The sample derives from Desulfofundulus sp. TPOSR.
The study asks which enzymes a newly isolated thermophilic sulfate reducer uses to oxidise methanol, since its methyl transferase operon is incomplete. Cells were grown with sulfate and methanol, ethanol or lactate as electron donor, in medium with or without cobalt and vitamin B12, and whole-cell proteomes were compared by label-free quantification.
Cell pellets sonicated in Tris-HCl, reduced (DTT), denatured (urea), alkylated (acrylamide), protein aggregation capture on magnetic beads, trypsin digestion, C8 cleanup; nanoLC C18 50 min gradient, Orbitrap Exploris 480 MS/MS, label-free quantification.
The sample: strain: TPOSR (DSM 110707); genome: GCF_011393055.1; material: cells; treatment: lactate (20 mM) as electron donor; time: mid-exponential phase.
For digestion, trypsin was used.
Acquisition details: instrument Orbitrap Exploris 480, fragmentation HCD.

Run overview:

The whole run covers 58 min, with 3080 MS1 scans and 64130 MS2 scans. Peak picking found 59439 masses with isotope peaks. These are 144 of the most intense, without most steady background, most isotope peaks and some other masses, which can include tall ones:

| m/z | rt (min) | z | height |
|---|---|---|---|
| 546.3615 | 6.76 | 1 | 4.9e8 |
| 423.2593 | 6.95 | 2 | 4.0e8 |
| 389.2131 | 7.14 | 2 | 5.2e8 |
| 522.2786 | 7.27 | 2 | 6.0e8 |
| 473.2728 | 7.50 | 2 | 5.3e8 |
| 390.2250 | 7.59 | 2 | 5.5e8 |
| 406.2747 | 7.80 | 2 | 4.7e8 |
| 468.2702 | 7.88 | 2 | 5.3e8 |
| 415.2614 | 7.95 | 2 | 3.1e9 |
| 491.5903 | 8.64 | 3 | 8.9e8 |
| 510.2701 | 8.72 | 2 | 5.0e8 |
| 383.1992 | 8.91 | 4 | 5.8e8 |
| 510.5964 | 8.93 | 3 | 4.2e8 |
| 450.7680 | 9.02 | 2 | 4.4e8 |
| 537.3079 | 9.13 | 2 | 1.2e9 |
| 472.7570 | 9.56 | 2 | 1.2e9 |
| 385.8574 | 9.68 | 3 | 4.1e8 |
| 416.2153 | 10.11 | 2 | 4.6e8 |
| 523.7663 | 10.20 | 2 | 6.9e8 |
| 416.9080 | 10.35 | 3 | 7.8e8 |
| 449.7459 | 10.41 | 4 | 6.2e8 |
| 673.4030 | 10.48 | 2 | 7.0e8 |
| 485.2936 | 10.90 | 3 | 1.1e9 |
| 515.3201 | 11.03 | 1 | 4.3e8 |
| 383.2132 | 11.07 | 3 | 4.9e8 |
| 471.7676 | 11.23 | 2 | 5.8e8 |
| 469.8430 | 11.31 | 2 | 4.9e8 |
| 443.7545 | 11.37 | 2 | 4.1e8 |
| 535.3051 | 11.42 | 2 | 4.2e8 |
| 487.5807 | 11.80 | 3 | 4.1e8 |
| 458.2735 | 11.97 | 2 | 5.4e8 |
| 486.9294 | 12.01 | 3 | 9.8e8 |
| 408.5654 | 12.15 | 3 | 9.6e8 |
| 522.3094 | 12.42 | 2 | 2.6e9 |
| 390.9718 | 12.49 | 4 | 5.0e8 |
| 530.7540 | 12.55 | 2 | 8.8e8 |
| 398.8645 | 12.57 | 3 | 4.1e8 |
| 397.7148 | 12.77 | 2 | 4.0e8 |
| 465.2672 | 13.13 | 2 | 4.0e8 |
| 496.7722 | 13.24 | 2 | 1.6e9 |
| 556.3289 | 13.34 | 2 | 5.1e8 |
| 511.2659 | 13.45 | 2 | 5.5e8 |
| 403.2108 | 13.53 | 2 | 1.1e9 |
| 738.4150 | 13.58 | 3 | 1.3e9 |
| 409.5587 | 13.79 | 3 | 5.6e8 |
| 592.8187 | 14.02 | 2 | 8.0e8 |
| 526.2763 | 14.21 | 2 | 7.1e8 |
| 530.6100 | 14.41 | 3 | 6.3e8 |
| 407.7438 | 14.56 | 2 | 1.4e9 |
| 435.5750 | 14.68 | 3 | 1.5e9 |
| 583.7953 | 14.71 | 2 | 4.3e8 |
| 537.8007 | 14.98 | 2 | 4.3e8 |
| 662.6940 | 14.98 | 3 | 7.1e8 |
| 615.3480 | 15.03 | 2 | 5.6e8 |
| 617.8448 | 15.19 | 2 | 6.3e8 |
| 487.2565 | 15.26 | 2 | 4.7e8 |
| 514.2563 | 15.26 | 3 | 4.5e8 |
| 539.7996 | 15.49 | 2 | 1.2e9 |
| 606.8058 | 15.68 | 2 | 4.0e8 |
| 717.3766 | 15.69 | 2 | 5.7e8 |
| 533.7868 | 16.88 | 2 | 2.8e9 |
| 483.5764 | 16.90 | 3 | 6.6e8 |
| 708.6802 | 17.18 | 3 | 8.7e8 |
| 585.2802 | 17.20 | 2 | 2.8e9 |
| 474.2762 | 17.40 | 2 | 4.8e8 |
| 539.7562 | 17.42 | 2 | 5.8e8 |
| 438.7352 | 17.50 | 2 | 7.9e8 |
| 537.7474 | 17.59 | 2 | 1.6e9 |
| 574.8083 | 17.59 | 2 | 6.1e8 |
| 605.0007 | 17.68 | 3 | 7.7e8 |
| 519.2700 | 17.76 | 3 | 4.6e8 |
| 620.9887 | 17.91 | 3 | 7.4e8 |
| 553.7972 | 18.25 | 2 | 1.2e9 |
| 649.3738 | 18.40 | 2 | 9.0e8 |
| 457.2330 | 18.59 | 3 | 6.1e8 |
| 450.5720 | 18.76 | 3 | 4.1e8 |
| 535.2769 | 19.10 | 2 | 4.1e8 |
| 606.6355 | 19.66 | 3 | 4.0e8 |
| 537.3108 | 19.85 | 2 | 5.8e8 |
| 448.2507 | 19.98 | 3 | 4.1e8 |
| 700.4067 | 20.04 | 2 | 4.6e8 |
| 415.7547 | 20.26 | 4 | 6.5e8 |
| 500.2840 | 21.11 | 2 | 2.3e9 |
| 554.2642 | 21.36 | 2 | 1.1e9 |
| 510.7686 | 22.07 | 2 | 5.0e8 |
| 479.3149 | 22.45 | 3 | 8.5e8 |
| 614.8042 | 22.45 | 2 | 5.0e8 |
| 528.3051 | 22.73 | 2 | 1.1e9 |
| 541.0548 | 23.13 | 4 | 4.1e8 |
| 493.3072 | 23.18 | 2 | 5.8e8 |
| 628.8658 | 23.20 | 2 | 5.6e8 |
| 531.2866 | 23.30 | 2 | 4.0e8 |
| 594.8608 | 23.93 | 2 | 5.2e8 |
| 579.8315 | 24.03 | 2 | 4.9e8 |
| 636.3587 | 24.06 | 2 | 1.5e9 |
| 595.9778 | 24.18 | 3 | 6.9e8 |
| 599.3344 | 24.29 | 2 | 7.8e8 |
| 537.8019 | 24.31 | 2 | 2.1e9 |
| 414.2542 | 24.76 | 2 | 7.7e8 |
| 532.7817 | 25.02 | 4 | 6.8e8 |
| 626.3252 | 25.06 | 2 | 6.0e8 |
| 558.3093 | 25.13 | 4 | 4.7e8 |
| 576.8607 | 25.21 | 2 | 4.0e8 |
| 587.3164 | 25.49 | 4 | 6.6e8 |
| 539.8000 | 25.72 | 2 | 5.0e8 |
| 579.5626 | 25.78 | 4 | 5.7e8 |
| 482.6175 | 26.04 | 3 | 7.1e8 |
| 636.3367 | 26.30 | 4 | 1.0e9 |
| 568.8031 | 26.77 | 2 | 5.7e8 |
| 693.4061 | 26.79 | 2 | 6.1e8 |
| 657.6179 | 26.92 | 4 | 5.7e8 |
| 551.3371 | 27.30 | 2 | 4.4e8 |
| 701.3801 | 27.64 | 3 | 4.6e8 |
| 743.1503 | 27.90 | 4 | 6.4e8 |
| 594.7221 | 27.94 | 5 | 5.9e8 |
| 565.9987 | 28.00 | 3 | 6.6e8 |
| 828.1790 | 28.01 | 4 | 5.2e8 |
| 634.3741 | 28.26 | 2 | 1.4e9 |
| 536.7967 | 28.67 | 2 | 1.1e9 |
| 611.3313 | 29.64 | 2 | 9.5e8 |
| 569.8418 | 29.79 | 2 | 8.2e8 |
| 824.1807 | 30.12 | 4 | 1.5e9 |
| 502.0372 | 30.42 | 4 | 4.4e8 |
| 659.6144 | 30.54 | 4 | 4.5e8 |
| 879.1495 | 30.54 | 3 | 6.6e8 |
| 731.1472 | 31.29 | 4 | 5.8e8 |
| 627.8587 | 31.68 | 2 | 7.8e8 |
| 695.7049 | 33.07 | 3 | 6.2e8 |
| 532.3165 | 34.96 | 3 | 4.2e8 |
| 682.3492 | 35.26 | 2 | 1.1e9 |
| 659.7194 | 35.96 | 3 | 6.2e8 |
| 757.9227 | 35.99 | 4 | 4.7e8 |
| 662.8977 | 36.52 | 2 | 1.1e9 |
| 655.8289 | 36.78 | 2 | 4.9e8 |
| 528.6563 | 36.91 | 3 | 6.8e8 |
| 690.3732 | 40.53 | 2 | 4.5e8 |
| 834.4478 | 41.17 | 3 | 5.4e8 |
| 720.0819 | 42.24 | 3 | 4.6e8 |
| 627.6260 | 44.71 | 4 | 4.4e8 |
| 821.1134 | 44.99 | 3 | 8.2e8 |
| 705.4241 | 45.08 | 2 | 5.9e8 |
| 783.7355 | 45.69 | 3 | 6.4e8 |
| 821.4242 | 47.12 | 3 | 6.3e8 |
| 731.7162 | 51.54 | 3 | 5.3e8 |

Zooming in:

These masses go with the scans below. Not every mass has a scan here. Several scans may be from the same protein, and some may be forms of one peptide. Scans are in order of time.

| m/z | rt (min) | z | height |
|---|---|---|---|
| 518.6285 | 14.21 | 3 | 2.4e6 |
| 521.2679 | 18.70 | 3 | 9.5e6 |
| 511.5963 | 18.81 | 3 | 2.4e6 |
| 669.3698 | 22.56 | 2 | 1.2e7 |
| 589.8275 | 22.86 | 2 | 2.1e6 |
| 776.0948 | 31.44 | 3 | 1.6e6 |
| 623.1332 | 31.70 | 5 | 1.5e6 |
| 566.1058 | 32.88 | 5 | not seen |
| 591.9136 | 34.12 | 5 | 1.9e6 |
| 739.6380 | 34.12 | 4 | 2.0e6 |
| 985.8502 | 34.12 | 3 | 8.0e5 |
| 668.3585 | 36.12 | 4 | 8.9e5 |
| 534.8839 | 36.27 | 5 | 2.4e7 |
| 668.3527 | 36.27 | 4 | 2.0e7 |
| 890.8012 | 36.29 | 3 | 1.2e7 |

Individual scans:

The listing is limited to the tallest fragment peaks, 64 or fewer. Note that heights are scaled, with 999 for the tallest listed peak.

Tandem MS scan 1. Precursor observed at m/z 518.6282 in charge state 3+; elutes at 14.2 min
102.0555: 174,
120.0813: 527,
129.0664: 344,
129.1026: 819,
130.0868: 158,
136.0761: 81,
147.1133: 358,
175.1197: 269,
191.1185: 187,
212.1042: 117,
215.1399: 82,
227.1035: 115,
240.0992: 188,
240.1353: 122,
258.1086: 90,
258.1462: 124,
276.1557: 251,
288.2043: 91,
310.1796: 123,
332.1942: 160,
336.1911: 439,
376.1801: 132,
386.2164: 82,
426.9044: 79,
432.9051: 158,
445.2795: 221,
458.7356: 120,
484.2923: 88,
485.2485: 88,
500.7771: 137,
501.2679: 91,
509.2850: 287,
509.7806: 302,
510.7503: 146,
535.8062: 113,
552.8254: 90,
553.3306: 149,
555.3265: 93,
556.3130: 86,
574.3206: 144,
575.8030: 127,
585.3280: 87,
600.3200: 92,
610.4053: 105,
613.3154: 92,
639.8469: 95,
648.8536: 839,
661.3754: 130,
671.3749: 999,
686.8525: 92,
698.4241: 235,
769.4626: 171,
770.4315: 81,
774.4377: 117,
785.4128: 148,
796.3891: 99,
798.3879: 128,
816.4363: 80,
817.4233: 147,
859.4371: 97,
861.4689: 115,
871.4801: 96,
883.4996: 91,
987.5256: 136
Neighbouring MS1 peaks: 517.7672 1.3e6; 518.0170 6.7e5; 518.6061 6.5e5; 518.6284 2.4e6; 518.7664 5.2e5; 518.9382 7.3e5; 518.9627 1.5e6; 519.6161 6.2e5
Candidate: LTKGLGAGANPEIGQK
Assignment confidence: 0.99
From: Cell division protein FtsZ (ftsZ, A0A1M6CE60, Desulfofundulus thermosubterraneus)
Marked peaks: 147.11 is y1+ | 332.19 is y3+ | 445.28 is y4+ | 574.32 is y5+ | 671.37 is y6+ | 336.19 is y6++ | 785.41 is y7+ | 215.14 is b2+ | 698.42 is b8+ | 769.46 is b9+ | 883.50 is b10+ | 129.10 is y1-H2O+ | 130.09 is y1-NH3+ | 258.15 is y2-NH3+ | 556.31 is y5-H2O+ | 661.38 is y14-H2O++ | 553.33 is b6-NH3+ | 102.06 is immonium E

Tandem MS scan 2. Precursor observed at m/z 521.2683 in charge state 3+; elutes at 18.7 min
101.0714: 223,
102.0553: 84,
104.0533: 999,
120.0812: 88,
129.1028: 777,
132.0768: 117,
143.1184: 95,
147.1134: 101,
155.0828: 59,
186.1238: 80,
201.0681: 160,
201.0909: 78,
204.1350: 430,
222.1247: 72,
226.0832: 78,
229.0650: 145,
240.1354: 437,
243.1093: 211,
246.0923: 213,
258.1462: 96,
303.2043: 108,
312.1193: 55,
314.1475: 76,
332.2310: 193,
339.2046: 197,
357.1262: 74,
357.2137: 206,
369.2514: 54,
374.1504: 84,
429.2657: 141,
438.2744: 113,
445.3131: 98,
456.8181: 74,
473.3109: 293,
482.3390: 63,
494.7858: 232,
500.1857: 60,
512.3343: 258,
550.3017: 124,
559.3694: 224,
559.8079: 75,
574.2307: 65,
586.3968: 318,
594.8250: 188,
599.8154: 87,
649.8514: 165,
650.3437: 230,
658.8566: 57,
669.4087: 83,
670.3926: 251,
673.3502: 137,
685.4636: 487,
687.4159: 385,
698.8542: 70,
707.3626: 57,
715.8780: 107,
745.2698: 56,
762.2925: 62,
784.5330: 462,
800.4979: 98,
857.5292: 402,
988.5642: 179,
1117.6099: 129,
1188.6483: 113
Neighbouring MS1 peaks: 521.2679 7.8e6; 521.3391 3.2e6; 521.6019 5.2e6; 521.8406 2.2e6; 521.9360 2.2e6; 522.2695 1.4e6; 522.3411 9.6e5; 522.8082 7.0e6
Candidate: MNQAEMGIQNLKGK
Assignment confidence: 0.99
From: Cell division protein FtsZ (ftsZ, A0A1M6CE60, Desulfofundulus thermosubterraneus)
Marked peaks: 147.11 is y1+ | 204.14 is y2+ | 332.23 is y3+ | 445.31 is y4+ | 687.42 is y6+ | 800.50 is y7+ | 857.53 is y8+ | 429.27 is y8++ | 988.56 is y9+ | 494.79 is y9++ | 1117.61 is y10+ | 1188.65 is y11+ | 594.83 is y11++ | 658.86 is y12++ | 715.88 is y13++ | 246.09 is b2+ | 374.15 is b3+ | 574.23 is b5+ | 762.29 is b7+ | 129.10 is y1-H2O+ | 186.12 is y2-H2O+ | 670.39 is y6-NH3+ | 550.30 is y10-H2O++ | 649.85 is y12-H2O++ | 650.34 is y12-NH3++ | 707.36 is y13-NH3++ | 229.07 is b2-NH3+ | 357.13 is b3-NH3+ | 745.27 is b7-NH3+ | 243.11 is internal NQ | 314.15 is internal NQA | 101.07 is immonium Q | 102.06 is immonium E | 104.05 is immonium M
Apparently also in the isolation window: EKVVIGLVGK (2+, m/z 521.34): 258.15 is b2+ | 303.20 is y3+ | 357.21 is b3+ | 473.31 is y5+ | 586.40 is y6+ | 685.46 is y7+ | 784.53 is y8+

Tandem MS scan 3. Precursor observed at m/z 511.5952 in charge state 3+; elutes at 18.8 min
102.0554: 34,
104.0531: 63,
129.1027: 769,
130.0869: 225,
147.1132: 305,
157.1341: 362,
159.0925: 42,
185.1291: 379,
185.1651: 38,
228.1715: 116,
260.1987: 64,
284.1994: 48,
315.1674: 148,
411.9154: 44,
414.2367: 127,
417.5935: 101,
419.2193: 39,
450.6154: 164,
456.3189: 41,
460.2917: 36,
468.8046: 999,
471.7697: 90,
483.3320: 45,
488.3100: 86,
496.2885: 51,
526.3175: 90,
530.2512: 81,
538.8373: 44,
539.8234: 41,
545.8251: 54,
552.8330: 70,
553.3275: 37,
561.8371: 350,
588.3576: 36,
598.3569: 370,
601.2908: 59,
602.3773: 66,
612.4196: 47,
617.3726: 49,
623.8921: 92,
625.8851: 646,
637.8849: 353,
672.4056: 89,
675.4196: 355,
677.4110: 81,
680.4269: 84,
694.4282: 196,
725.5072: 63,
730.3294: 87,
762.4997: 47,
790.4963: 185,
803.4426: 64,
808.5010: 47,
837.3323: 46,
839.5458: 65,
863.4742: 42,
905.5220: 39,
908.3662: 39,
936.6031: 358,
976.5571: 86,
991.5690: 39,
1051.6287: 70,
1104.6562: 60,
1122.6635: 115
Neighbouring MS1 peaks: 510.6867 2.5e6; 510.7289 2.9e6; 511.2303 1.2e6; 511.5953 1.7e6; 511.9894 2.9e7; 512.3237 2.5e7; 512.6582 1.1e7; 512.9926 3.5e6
Candidate: RMNQAEMGIQNLK
Assignment confidence: 0.98
From: Cell division protein FtsZ (ftsZ, A0A1M6CE60, Desulfofundulus thermosubterraneus)
Marked peaks: 147.11 is y1+ | 260.20 is y2+ | 672.41 is y6+ | 803.44 is y7+ | 530.25 is b4+ | 601.29 is b5+ | 730.33 is b6+ | 129.10 is y1-H2O+ | 130.09 is y1-NH3+ | 598.36 is y5-NH3+ | 102.06 is immonium E | 104.05 is immonium M
Apparently also in the isolation window: ALVKADPNLRPVLK (3+, m/z 511.99): 185.13 is b2+ | 284.20 is b3+ | 456.32 is y4+ | 483.33 is b5+ | 612.42 is y5+ | 725.51 is y6+ | 839.55 is y7+ | 936.60 is y8+ | 1051.63 is y9+ | 1122.66 is y10+

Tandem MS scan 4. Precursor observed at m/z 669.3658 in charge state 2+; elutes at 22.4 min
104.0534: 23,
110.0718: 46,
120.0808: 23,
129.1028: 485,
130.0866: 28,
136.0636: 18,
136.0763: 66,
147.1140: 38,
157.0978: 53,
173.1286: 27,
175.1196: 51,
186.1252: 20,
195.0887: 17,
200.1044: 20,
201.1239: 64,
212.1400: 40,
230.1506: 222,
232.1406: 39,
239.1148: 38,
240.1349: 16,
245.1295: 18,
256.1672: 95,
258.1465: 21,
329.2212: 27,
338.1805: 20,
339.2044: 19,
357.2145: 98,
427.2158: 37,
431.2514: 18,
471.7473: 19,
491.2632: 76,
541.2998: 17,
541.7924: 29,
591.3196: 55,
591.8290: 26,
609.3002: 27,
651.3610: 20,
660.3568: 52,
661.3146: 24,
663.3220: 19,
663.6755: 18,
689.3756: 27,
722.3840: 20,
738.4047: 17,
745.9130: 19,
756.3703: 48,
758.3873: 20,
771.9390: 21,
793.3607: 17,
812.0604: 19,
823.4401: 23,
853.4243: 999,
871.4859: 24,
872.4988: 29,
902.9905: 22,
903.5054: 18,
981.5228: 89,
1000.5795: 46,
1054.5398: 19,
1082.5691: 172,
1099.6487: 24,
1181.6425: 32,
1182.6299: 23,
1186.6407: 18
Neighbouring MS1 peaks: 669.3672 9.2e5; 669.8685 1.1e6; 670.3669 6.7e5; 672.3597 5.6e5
Candidate: GVVTKPFTFEGR
Assignment confidence: 0.99
From: Cell division protein FtsZ (ftsZ, A0A1M6CE60, Desulfofundulus thermosubterraneus)
Marked peaks: 175.12 is y1+ | 232.14 is y2+ | 609.30 is y5+ | 756.37 is y6+ | 853.42 is y7+ | 427.22 is y7++ | 981.52 is y8+ | 491.26 is y8++ | 1082.57 is y9+ | 541.79 is y9++ | 1181.64 is y10+ | 591.32 is y10++ | 157.10 is b2+ | 256.17 is b3+ | 357.21 is b4+ | 339.20 is b4-H2O+ | 129.10 is a2+ | 329.22 is a4+ | 660.36 is precursor-H2O++ | 173.13 is internal VT-CO | 201.12 is internal VT | 212.14 is internal TK-H2O | 230.15 is internal TK | 245.13 is internal PF | 120.08 is immonium F

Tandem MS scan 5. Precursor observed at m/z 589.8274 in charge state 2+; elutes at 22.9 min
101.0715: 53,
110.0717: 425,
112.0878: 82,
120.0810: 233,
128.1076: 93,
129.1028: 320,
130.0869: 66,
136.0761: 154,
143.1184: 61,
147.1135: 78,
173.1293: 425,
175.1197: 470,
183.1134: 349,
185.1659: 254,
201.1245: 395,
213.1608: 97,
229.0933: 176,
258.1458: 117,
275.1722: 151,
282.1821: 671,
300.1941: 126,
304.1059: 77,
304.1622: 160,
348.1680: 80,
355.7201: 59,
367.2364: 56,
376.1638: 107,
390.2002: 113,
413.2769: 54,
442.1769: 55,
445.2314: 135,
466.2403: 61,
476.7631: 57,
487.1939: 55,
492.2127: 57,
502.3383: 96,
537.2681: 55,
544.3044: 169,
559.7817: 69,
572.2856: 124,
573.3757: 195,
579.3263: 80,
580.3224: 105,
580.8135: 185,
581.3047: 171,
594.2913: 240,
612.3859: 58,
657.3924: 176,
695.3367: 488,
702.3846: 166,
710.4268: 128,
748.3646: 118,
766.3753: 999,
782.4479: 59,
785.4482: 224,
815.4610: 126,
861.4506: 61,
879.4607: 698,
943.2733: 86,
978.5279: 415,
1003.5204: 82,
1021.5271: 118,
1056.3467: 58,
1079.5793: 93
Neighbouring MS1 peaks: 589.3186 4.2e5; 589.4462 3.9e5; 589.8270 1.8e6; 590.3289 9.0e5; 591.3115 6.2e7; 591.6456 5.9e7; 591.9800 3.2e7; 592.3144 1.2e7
Candidate: VTVIATGFDQK
Assignment confidence: 0.99
From: a variant or close relative of Cell division protein FtsZ (ftsZ, A0A1M6CE60, Desulfofundulus thermosubterraneus)
Marked peaks: 147.11 is y1+ | 275.17 is y2+ | 390.20 is y3+ | 537.27 is y4+ | 594.29 is y5+ | 695.34 is y6+ | 766.38 is y7+ | 879.46 is y8+ | 978.53 is y9+ | 1079.58 is y10+ | 201.12 is b2+ | 300.19 is b3+ | 413.28 is b4+ | 129.10 is y1-H2O+ | 130.09 is y1-NH3+ | 258.15 is y2-NH3+ | 748.36 is y7-H2O+ | 861.45 is y8-H2O+ | 183.11 is b2-H2O+ | 282.18 is b3-H2O+ | 173.13 is a2+ | 185.17 is internal VI-CO | 213.16 is internal VI | 101.07 is immonium Q | 120.08 is immonium F

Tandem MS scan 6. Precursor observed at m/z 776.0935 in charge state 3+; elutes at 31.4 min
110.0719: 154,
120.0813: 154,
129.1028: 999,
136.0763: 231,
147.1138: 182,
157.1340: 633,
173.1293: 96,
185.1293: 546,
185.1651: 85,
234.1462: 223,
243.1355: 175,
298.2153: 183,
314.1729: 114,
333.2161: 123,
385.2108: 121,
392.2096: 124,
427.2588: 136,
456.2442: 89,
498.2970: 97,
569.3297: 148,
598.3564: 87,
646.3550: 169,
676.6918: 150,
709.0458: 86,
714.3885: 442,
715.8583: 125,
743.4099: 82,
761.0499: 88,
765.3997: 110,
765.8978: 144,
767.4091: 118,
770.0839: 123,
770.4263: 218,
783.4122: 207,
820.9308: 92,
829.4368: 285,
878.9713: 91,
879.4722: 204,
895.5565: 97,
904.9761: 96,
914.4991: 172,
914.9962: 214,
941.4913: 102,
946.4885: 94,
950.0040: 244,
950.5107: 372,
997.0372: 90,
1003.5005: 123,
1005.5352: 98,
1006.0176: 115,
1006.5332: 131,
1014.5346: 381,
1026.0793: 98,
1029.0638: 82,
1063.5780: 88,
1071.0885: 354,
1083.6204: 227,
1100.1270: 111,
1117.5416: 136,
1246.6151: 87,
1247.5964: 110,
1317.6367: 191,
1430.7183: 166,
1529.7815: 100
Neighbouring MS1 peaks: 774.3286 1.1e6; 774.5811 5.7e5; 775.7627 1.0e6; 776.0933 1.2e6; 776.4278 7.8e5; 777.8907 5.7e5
Candidate: AIIEAAVKVIAENGYHNAQVSK picked at isotope +1
Assignment confidence: 0.99
From: Transcriptional regulator, TetR family (SAMN02745219_01815, A0A1M6GSI6, Desulfofundulus thermosubterraneus)
Marked peaks: 147.11 is y1+ | 234.15 is y2+ | 333.22 is y3+ | 646.36 is y6+ | 783.41 is y7+ | 392.21 is y7++ | 946.49 is y8+ | 1003.50 is y9+ | 1117.54 is y10+ | 1317.64 is y12+ | 1430.72 is y13+ | 715.86 is y13++ | 1529.78 is y14+ | 765.40 is y14++ | 829.44 is y15++ | 878.97 is y16++ | 914.50 is y17++ | 950.00 is y18++ | 1014.53 is y19++ | 676.69 is y19+++ | 1071.09 is y20++ | 714.39 is y20+++ | 185.13 is b2+ | 298.22 is b3+ | 427.26 is b4+ | 498.30 is b5+ | 569.33 is b6+ | 895.56 is b9+ | 997.04 is b19++ | 129.10 is y1-H2O+ | 820.93 is y15-NH3++ | 941.49 is y18-NH3++ | 1005.54 is y19-H2O++ | 1006.02 is y19-NH3++ | 157.13 is a2+ | 770.08 is precursor-NH3+++ | 243.14 is internal IE | 314.17 is internal IEA | 385.21 is internal IEAA | 110.07 is immonium H | 136.08 is immonium Y | 765.90 is y14++ isotope | 879.47 is y16++ isotope | 915.00 is y17++ isotope | 950.51 is y18++ isotope

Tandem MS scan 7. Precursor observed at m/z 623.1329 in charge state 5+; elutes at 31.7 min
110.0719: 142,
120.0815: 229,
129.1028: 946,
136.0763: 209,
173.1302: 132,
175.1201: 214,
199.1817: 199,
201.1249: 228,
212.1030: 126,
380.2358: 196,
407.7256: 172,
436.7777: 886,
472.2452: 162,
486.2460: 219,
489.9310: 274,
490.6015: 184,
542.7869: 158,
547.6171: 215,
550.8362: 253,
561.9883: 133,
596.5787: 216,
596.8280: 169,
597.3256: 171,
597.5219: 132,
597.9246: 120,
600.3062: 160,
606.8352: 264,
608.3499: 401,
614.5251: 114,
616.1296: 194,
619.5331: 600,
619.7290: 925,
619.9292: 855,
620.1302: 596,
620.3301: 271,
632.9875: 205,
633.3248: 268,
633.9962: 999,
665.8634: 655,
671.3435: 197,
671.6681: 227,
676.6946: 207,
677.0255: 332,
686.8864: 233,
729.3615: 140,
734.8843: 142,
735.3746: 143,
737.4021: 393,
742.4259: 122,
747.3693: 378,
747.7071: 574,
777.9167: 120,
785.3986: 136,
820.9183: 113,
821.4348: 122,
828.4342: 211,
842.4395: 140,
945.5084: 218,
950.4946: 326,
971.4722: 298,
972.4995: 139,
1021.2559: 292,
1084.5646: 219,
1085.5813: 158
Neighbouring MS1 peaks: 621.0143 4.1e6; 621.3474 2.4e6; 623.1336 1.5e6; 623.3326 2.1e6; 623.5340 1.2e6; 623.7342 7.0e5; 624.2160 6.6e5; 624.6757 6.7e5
Candidate: ERAKDELEIKPFTSHDDLDIPAFLRR
Assignment confidence: 0.99
From: Cell division protein FtsZ (ftsZ, A0A1M6CE60, Desulfofundulus thermosubterraneus)
Marked peaks: 175.12 is y1+ | 380.24 is y6++ | 436.78 is y7++ | 550.84 is y9++ | 608.35 is y10++ | 665.86 is y11++ | 489.93 is y12+++ | 777.92 is y13++ | 828.43 is y14++ | 950.49 is y16++ | 634.00 is y16+++ | 676.69 is y17+++ | 597.33 is y25^5 | 600.31 is b5+ | 729.36 is b6+ | 842.44 is b7+ | 971.47 is b8+ | 486.25 is b8++ | 1084.56 is b9+ | 542.79 is b9++ | 606.84 is b10++ | 632.99 is b16+++ | 747.37 is b19+++ | 619.53 is precursor-H2O^5 | 619.73 is precursor-NH3^5 | 110.07 is immonium H | 120.08 is immonium F | 597.52 is y25^5 isotope | 619.93 is precursor-NH3^5 isotope | 620.13 is precursor-NH3^5 2nd isotope | 620.33 is precursor-NH3^5 3rd isotope | 633.32 is b16+++ isotope | 677.03 is y17+++ isotope | 747.71 is b19+++ isotope

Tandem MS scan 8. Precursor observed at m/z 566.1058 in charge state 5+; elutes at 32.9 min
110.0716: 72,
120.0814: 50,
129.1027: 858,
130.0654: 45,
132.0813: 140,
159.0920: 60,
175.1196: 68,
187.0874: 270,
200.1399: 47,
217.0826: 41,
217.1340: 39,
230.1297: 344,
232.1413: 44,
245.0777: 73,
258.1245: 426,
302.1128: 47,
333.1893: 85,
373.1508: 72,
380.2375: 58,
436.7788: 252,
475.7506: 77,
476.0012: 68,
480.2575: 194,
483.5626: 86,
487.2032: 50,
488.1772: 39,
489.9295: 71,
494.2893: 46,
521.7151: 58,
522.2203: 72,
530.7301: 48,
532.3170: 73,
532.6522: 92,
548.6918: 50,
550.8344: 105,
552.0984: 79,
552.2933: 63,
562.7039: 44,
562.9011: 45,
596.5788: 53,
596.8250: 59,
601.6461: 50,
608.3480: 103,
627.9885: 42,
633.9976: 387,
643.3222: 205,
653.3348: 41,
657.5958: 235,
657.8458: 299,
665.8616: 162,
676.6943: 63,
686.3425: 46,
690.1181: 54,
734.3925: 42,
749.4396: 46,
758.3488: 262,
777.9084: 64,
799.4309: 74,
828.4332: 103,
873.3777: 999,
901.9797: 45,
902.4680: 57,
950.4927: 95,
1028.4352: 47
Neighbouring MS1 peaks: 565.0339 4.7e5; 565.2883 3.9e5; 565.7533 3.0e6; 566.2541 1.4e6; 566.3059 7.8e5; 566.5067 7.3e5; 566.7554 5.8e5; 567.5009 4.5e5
Compared with scan 7, this peptide measures about 285.14 Da lighter. Recurring here: scan 7's y10++, y11++, y12+++, y13++, y14++, y16++, y16+++ and y17+++. Shifted by that mass: that scan's b8+ to 686.34 (b6+ here).
Candidate: AKDELEIKPFTSHDDLDIPAFLRR
Assignment confidence: 0.99
From: Cell division protein FtsZ (ftsZ, A0A1M6CE60, Desulfofundulus thermosubterraneus)
Marked peaks: 175.12 is y1+ | 380.24 is y6++ | 436.78 is y7++ | 494.29 is y8++ | 550.83 is y9++ | 608.35 is y10++ | 665.86 is y11++ | 734.39 is y12++ | 489.93 is y12+++ | 777.91 is y13++ | 828.43 is y14++ | 601.65 is y15+++ | 950.49 is y16++ | 634.00 is y16+++ | 676.69 is y17+++ | 200.14 is b2+ | 686.34 is b6+ | 562.70 is precursor-NH3^5 | 487.20 is internal DELE | 110.07 is immonium H | 120.08 is immonium F | 562.90 is precursor-NH3^5 isotope

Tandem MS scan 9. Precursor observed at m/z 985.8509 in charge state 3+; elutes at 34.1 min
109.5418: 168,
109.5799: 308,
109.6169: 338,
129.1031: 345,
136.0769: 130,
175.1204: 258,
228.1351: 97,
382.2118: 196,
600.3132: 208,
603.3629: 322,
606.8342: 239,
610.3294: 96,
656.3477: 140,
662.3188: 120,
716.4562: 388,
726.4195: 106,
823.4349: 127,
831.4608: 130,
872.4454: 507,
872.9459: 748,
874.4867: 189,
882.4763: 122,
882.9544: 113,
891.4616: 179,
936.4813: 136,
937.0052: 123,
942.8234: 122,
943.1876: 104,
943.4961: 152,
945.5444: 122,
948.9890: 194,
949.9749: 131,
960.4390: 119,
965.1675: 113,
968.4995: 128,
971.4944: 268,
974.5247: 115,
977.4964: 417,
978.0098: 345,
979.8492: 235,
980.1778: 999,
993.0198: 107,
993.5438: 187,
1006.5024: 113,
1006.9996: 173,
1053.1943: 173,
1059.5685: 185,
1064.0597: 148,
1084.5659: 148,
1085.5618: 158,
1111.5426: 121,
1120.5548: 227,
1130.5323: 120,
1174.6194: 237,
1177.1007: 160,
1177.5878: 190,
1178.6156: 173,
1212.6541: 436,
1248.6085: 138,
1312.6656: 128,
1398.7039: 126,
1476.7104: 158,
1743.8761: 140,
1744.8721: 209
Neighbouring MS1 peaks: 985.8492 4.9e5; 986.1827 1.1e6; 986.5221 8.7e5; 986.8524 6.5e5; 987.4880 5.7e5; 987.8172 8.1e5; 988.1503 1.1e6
Compared with scan 7, this peptide measures about 156.10 Da lighter. The peaks in common include scan 7's b5+, b8+, b9+, b10++ and y1+. Moved by the same mass, divided by the ion's charge: that scan's y16++ to 872.45 (y15++ here).
Candidate: ERAKDELEIKPFTSHDDLDIPAFLR
Assignment confidence: 0.99
From: Cell division protein FtsZ (ftsZ, A0A1M6CE60, Desulfofundulus thermosubterraneus)
Marked peaks: 175.12 is y1+ | 603.36 is y5+ | 716.46 is y6+ | 831.46 is y7+ | 1059.57 is y9+ | 1174.62 is y10+ | 656.35 is y11++ | 1398.70 is y12+ | 1743.88 is y15+ | 872.45 is y15++ | 936.48 is y16++ | 993.02 is y17++ | 1178.62 is y20++ | 600.31 is b5+ | 971.49 is b8+ | 1084.57 is b9+ | 1212.65 is b10+ | 606.83 is b10++ | 891.46 is b15++ | 948.99 is b16++ | 1006.50 is b17++ | 1120.55 is b19++ | 1177.10 is b20++ | 882.95 is b15-NH3++ | 1111.54 is b19-H2O++ | 979.85 is precursor-H2O+++ | 980.18 is precursor-NH3+++ | 872.95 is y15++ isotope | 1007.00 is b17++ isotope | 1085.56 is b9+ isotope | 1744.87 is y15+ isotope

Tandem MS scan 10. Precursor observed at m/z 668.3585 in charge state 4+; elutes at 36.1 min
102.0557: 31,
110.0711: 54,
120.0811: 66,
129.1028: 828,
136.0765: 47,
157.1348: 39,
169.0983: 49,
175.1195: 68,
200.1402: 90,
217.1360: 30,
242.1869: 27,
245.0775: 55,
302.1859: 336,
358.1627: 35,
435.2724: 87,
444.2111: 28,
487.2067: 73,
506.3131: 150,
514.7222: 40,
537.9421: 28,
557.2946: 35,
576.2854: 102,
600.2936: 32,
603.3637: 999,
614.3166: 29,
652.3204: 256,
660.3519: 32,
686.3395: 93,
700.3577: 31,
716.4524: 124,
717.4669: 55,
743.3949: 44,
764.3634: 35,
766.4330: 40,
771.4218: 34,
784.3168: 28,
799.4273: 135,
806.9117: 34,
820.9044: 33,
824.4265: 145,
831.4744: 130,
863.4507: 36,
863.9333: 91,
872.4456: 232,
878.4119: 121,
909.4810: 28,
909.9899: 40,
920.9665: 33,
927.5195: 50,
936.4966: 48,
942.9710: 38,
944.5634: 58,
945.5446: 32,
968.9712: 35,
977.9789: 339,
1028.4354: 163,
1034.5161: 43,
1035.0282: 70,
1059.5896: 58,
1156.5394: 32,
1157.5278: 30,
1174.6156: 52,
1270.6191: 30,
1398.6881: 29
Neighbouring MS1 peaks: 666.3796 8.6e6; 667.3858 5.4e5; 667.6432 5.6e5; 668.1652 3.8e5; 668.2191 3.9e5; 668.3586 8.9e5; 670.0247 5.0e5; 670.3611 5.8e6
Compared with scan 8, this peptide measures about 156.09 Da lighter. The peaks in common include that scan's b2+, b6+ and y1+. Moved by the same mass, divided by the ion's charge: scan 8's y6++ to 302.19 (y5++ here), y16++ to 872.45 (y15++ here).
Candidate: AKDELEIKPFTSHDDLDIPAFLR
Assignment confidence: 0.90
From: Cell division protein FtsZ (ftsZ, A0A1M6CE60, Desulfofundulus thermosubterraneus)
Marked peaks: 175.12 is y1+ | 435.27 is y3+ | 506.31 is y4+ | 603.36 is y5+ | 302.19 is y5++ | 716.45 is y6+ | 831.47 is y7+ | 944.56 is y8+ | 1059.59 is y9+ | 1174.62 is y10+ | 1398.69 is y12+ | 872.45 is y15++ | 936.50 is y16++ | 824.43 is y21+++ | 200.14 is b2+ | 444.21 is b4+ | 557.29 is b5+ | 686.34 is b6+ | 799.43 is b7+ | 927.52 is b8+ | 537.94 is b14+++ | 863.93 is b15++ | 576.29 is b15+++ | 977.98 is b17++ | 652.32 is b17+++ | 1034.52 is b18++ | 863.45 is y15-H2O++ | 968.97 is b17-H2O++ | 169.10 is internal PA | 242.19 is internal IK | 245.08 is internal DE | 358.16 is internal DEL | 487.21 is internal DELE | 102.06 is immonium E | 110.07 is immonium H | 120.08 is immonium F

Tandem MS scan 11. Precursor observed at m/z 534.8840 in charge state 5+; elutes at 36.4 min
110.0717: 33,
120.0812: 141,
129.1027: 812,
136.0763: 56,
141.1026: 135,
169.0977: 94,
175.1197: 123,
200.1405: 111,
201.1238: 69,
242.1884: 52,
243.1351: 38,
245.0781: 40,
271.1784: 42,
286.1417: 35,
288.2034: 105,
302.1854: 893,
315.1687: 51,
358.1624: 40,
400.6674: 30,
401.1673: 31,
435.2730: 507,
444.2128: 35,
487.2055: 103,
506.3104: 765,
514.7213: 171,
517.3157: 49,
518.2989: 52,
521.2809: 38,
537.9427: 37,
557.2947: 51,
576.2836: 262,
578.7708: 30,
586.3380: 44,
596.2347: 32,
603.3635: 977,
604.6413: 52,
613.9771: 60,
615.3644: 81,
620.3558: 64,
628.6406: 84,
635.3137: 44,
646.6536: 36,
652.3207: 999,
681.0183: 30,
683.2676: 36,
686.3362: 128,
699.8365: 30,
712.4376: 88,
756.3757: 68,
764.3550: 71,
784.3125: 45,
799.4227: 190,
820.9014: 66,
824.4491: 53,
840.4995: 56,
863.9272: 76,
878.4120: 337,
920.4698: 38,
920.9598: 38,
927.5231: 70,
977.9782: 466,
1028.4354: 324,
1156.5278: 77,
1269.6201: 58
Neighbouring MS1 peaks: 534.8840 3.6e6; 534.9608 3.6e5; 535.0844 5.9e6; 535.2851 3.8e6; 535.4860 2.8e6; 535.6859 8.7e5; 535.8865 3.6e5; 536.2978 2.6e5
Same neutral mass as scan 10, at another charge and at about the same time. The peaks in common include that scan's b15+++, b17++, b17+++, y1+, y3+, y4+, y5+ and y5++.
Candidate: AKDELEIKPFTSHDDLDIPAFLR
Assignment confidence: 0.99
From: Cell division protein FtsZ (ftsZ, A0A1M6CE60, Desulfofundulus thermosubterraneus)
Marked peaks: 175.12 is y1+ | 288.20 is y2+ | 435.27 is y3+ | 506.31 is y4+ | 603.36 is y5+ | 302.19 is y5++ | 200.14 is b2+ | 315.17 is b3+ | 444.21 is b4+ | 557.29 is b5+ | 686.34 is b6+ | 799.42 is b7+ | 927.52 is b8+ | 537.94 is b14+++ | 863.93 is b15++ | 576.28 is b15+++ | 920.47 is b16++ | 613.98 is b16+++ | 977.98 is b17++ | 652.32 is b17+++ | 271.18 is y2-NH3+ | 586.34 is y5-NH3+ | 141.10 is internal PA-CO | 169.10 is internal PA | 242.19 is internal IK | 243.14 is internal EL | 245.08 is internal DE | 358.16 is internal DEL | 487.21 is internal DELE | 110.07 is immonium H | 120.08 is immonium F

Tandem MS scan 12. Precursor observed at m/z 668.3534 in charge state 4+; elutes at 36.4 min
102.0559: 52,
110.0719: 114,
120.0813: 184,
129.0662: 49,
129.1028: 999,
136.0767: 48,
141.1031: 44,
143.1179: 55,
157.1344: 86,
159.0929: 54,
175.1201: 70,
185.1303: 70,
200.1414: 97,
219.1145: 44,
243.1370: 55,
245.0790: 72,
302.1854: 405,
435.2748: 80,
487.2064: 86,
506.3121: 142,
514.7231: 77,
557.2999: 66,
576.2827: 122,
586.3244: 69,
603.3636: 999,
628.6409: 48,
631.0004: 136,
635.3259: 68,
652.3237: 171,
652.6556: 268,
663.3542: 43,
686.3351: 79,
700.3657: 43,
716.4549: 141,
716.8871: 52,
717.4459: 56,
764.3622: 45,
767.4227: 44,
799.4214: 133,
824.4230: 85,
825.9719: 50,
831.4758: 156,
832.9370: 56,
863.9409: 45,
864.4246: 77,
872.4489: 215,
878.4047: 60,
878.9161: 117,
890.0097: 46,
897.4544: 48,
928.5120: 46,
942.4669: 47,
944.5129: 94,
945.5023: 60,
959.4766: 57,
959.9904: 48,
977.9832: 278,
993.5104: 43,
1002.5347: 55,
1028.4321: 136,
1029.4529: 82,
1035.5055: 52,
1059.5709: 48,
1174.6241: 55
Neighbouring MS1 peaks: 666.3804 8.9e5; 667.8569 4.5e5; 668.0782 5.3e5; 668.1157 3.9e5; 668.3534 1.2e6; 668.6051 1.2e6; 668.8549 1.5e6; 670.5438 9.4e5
Same neutral mass as scan 11, at another charge and at about the same time. The peaks in common include scan 11's b15+++, b17++, b17+++, y1+, y3+, y4+, y5+ and y5++.
Candidate: AKDELEIKPFTSHDDLDIPAFLR
Assignment confidence: 0.99
From: Cell division protein FtsZ (ftsZ, A0A1M6CE60, Desulfofundulus thermosubterraneus)
Marked peaks: 175.12 is y1+ | 435.27 is y3+ | 506.31 is y4+ | 603.36 is y5+ | 302.19 is y5++ | 716.45 is y6+ | 831.48 is y7+ | 1059.57 is y9+ | 1174.62 is y10+ | 872.45 is y15++ | 824.42 is y21+++ | 200.14 is b2+ | 557.30 is b5+ | 686.34 is b6+ | 799.42 is b7+ | 586.32 is b10++ | 576.28 is b15+++ | 977.98 is b17++ | 652.32 is b17+++ | 863.94 is y15-NH3++ | 219.11 is internal AF | 243.14 is internal EL | 245.08 is internal DE | 487.21 is internal DELE | 102.06 is immonium E | 110.07 is immonium H | 120.08 is immonium F | 652.66 is b17+++ isotope

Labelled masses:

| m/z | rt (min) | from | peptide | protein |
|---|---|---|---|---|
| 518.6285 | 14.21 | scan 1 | LTKGLGAGANPEIGQK | ftsZ |
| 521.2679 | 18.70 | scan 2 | MNQAEMGIQNLKGK | ftsZ |
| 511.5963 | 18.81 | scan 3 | RMNQAEMGIQNLK | ftsZ |
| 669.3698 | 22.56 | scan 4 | GVVTKPFTFEGR | ftsZ |
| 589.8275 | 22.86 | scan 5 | VTVIATGFDQK | a variant or close relative of ftsZ |
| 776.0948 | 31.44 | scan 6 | AIIEAAVKVIAENGYHNAQVSK picked at isotope +1 | Transcriptional regulator, TetR family (A0A1M6GSI6) |
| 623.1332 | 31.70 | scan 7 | ERAKDELEIKPFTSHDDLDIPAFLRR | ftsZ |
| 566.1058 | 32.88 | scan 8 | AKDELEIKPFTSHDDLDIPAFLRR | ftsZ |
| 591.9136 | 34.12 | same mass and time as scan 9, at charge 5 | ERAKDELEIKPFTSHDDLDIPAFLR | ftsZ |
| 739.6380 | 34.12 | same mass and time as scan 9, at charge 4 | ERAKDELEIKPFTSHDDLDIPAFLR | ftsZ |
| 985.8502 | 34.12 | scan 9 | ERAKDELEIKPFTSHDDLDIPAFLR | ftsZ |
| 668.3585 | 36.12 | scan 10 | AKDELEIKPFTSHDDLDIPAFLR | ftsZ |
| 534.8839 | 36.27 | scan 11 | AKDELEIKPFTSHDDLDIPAFLR | ftsZ |
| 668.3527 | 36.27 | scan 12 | AKDELEIKPFTSHDDLDIPAFLR | ftsZ |
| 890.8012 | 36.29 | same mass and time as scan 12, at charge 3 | AKDELEIKPFTSHDDLDIPAFLR | ftsZ |

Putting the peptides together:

- Scans 1, 2, 3, 4, 5, 7, 8, 9, 10, 11 and 12: 9 peptides of Cell division protein FtsZ (ftsZ, A0A1M6CE60, Desulfofundulus thermosubterraneus) or of its close relatives.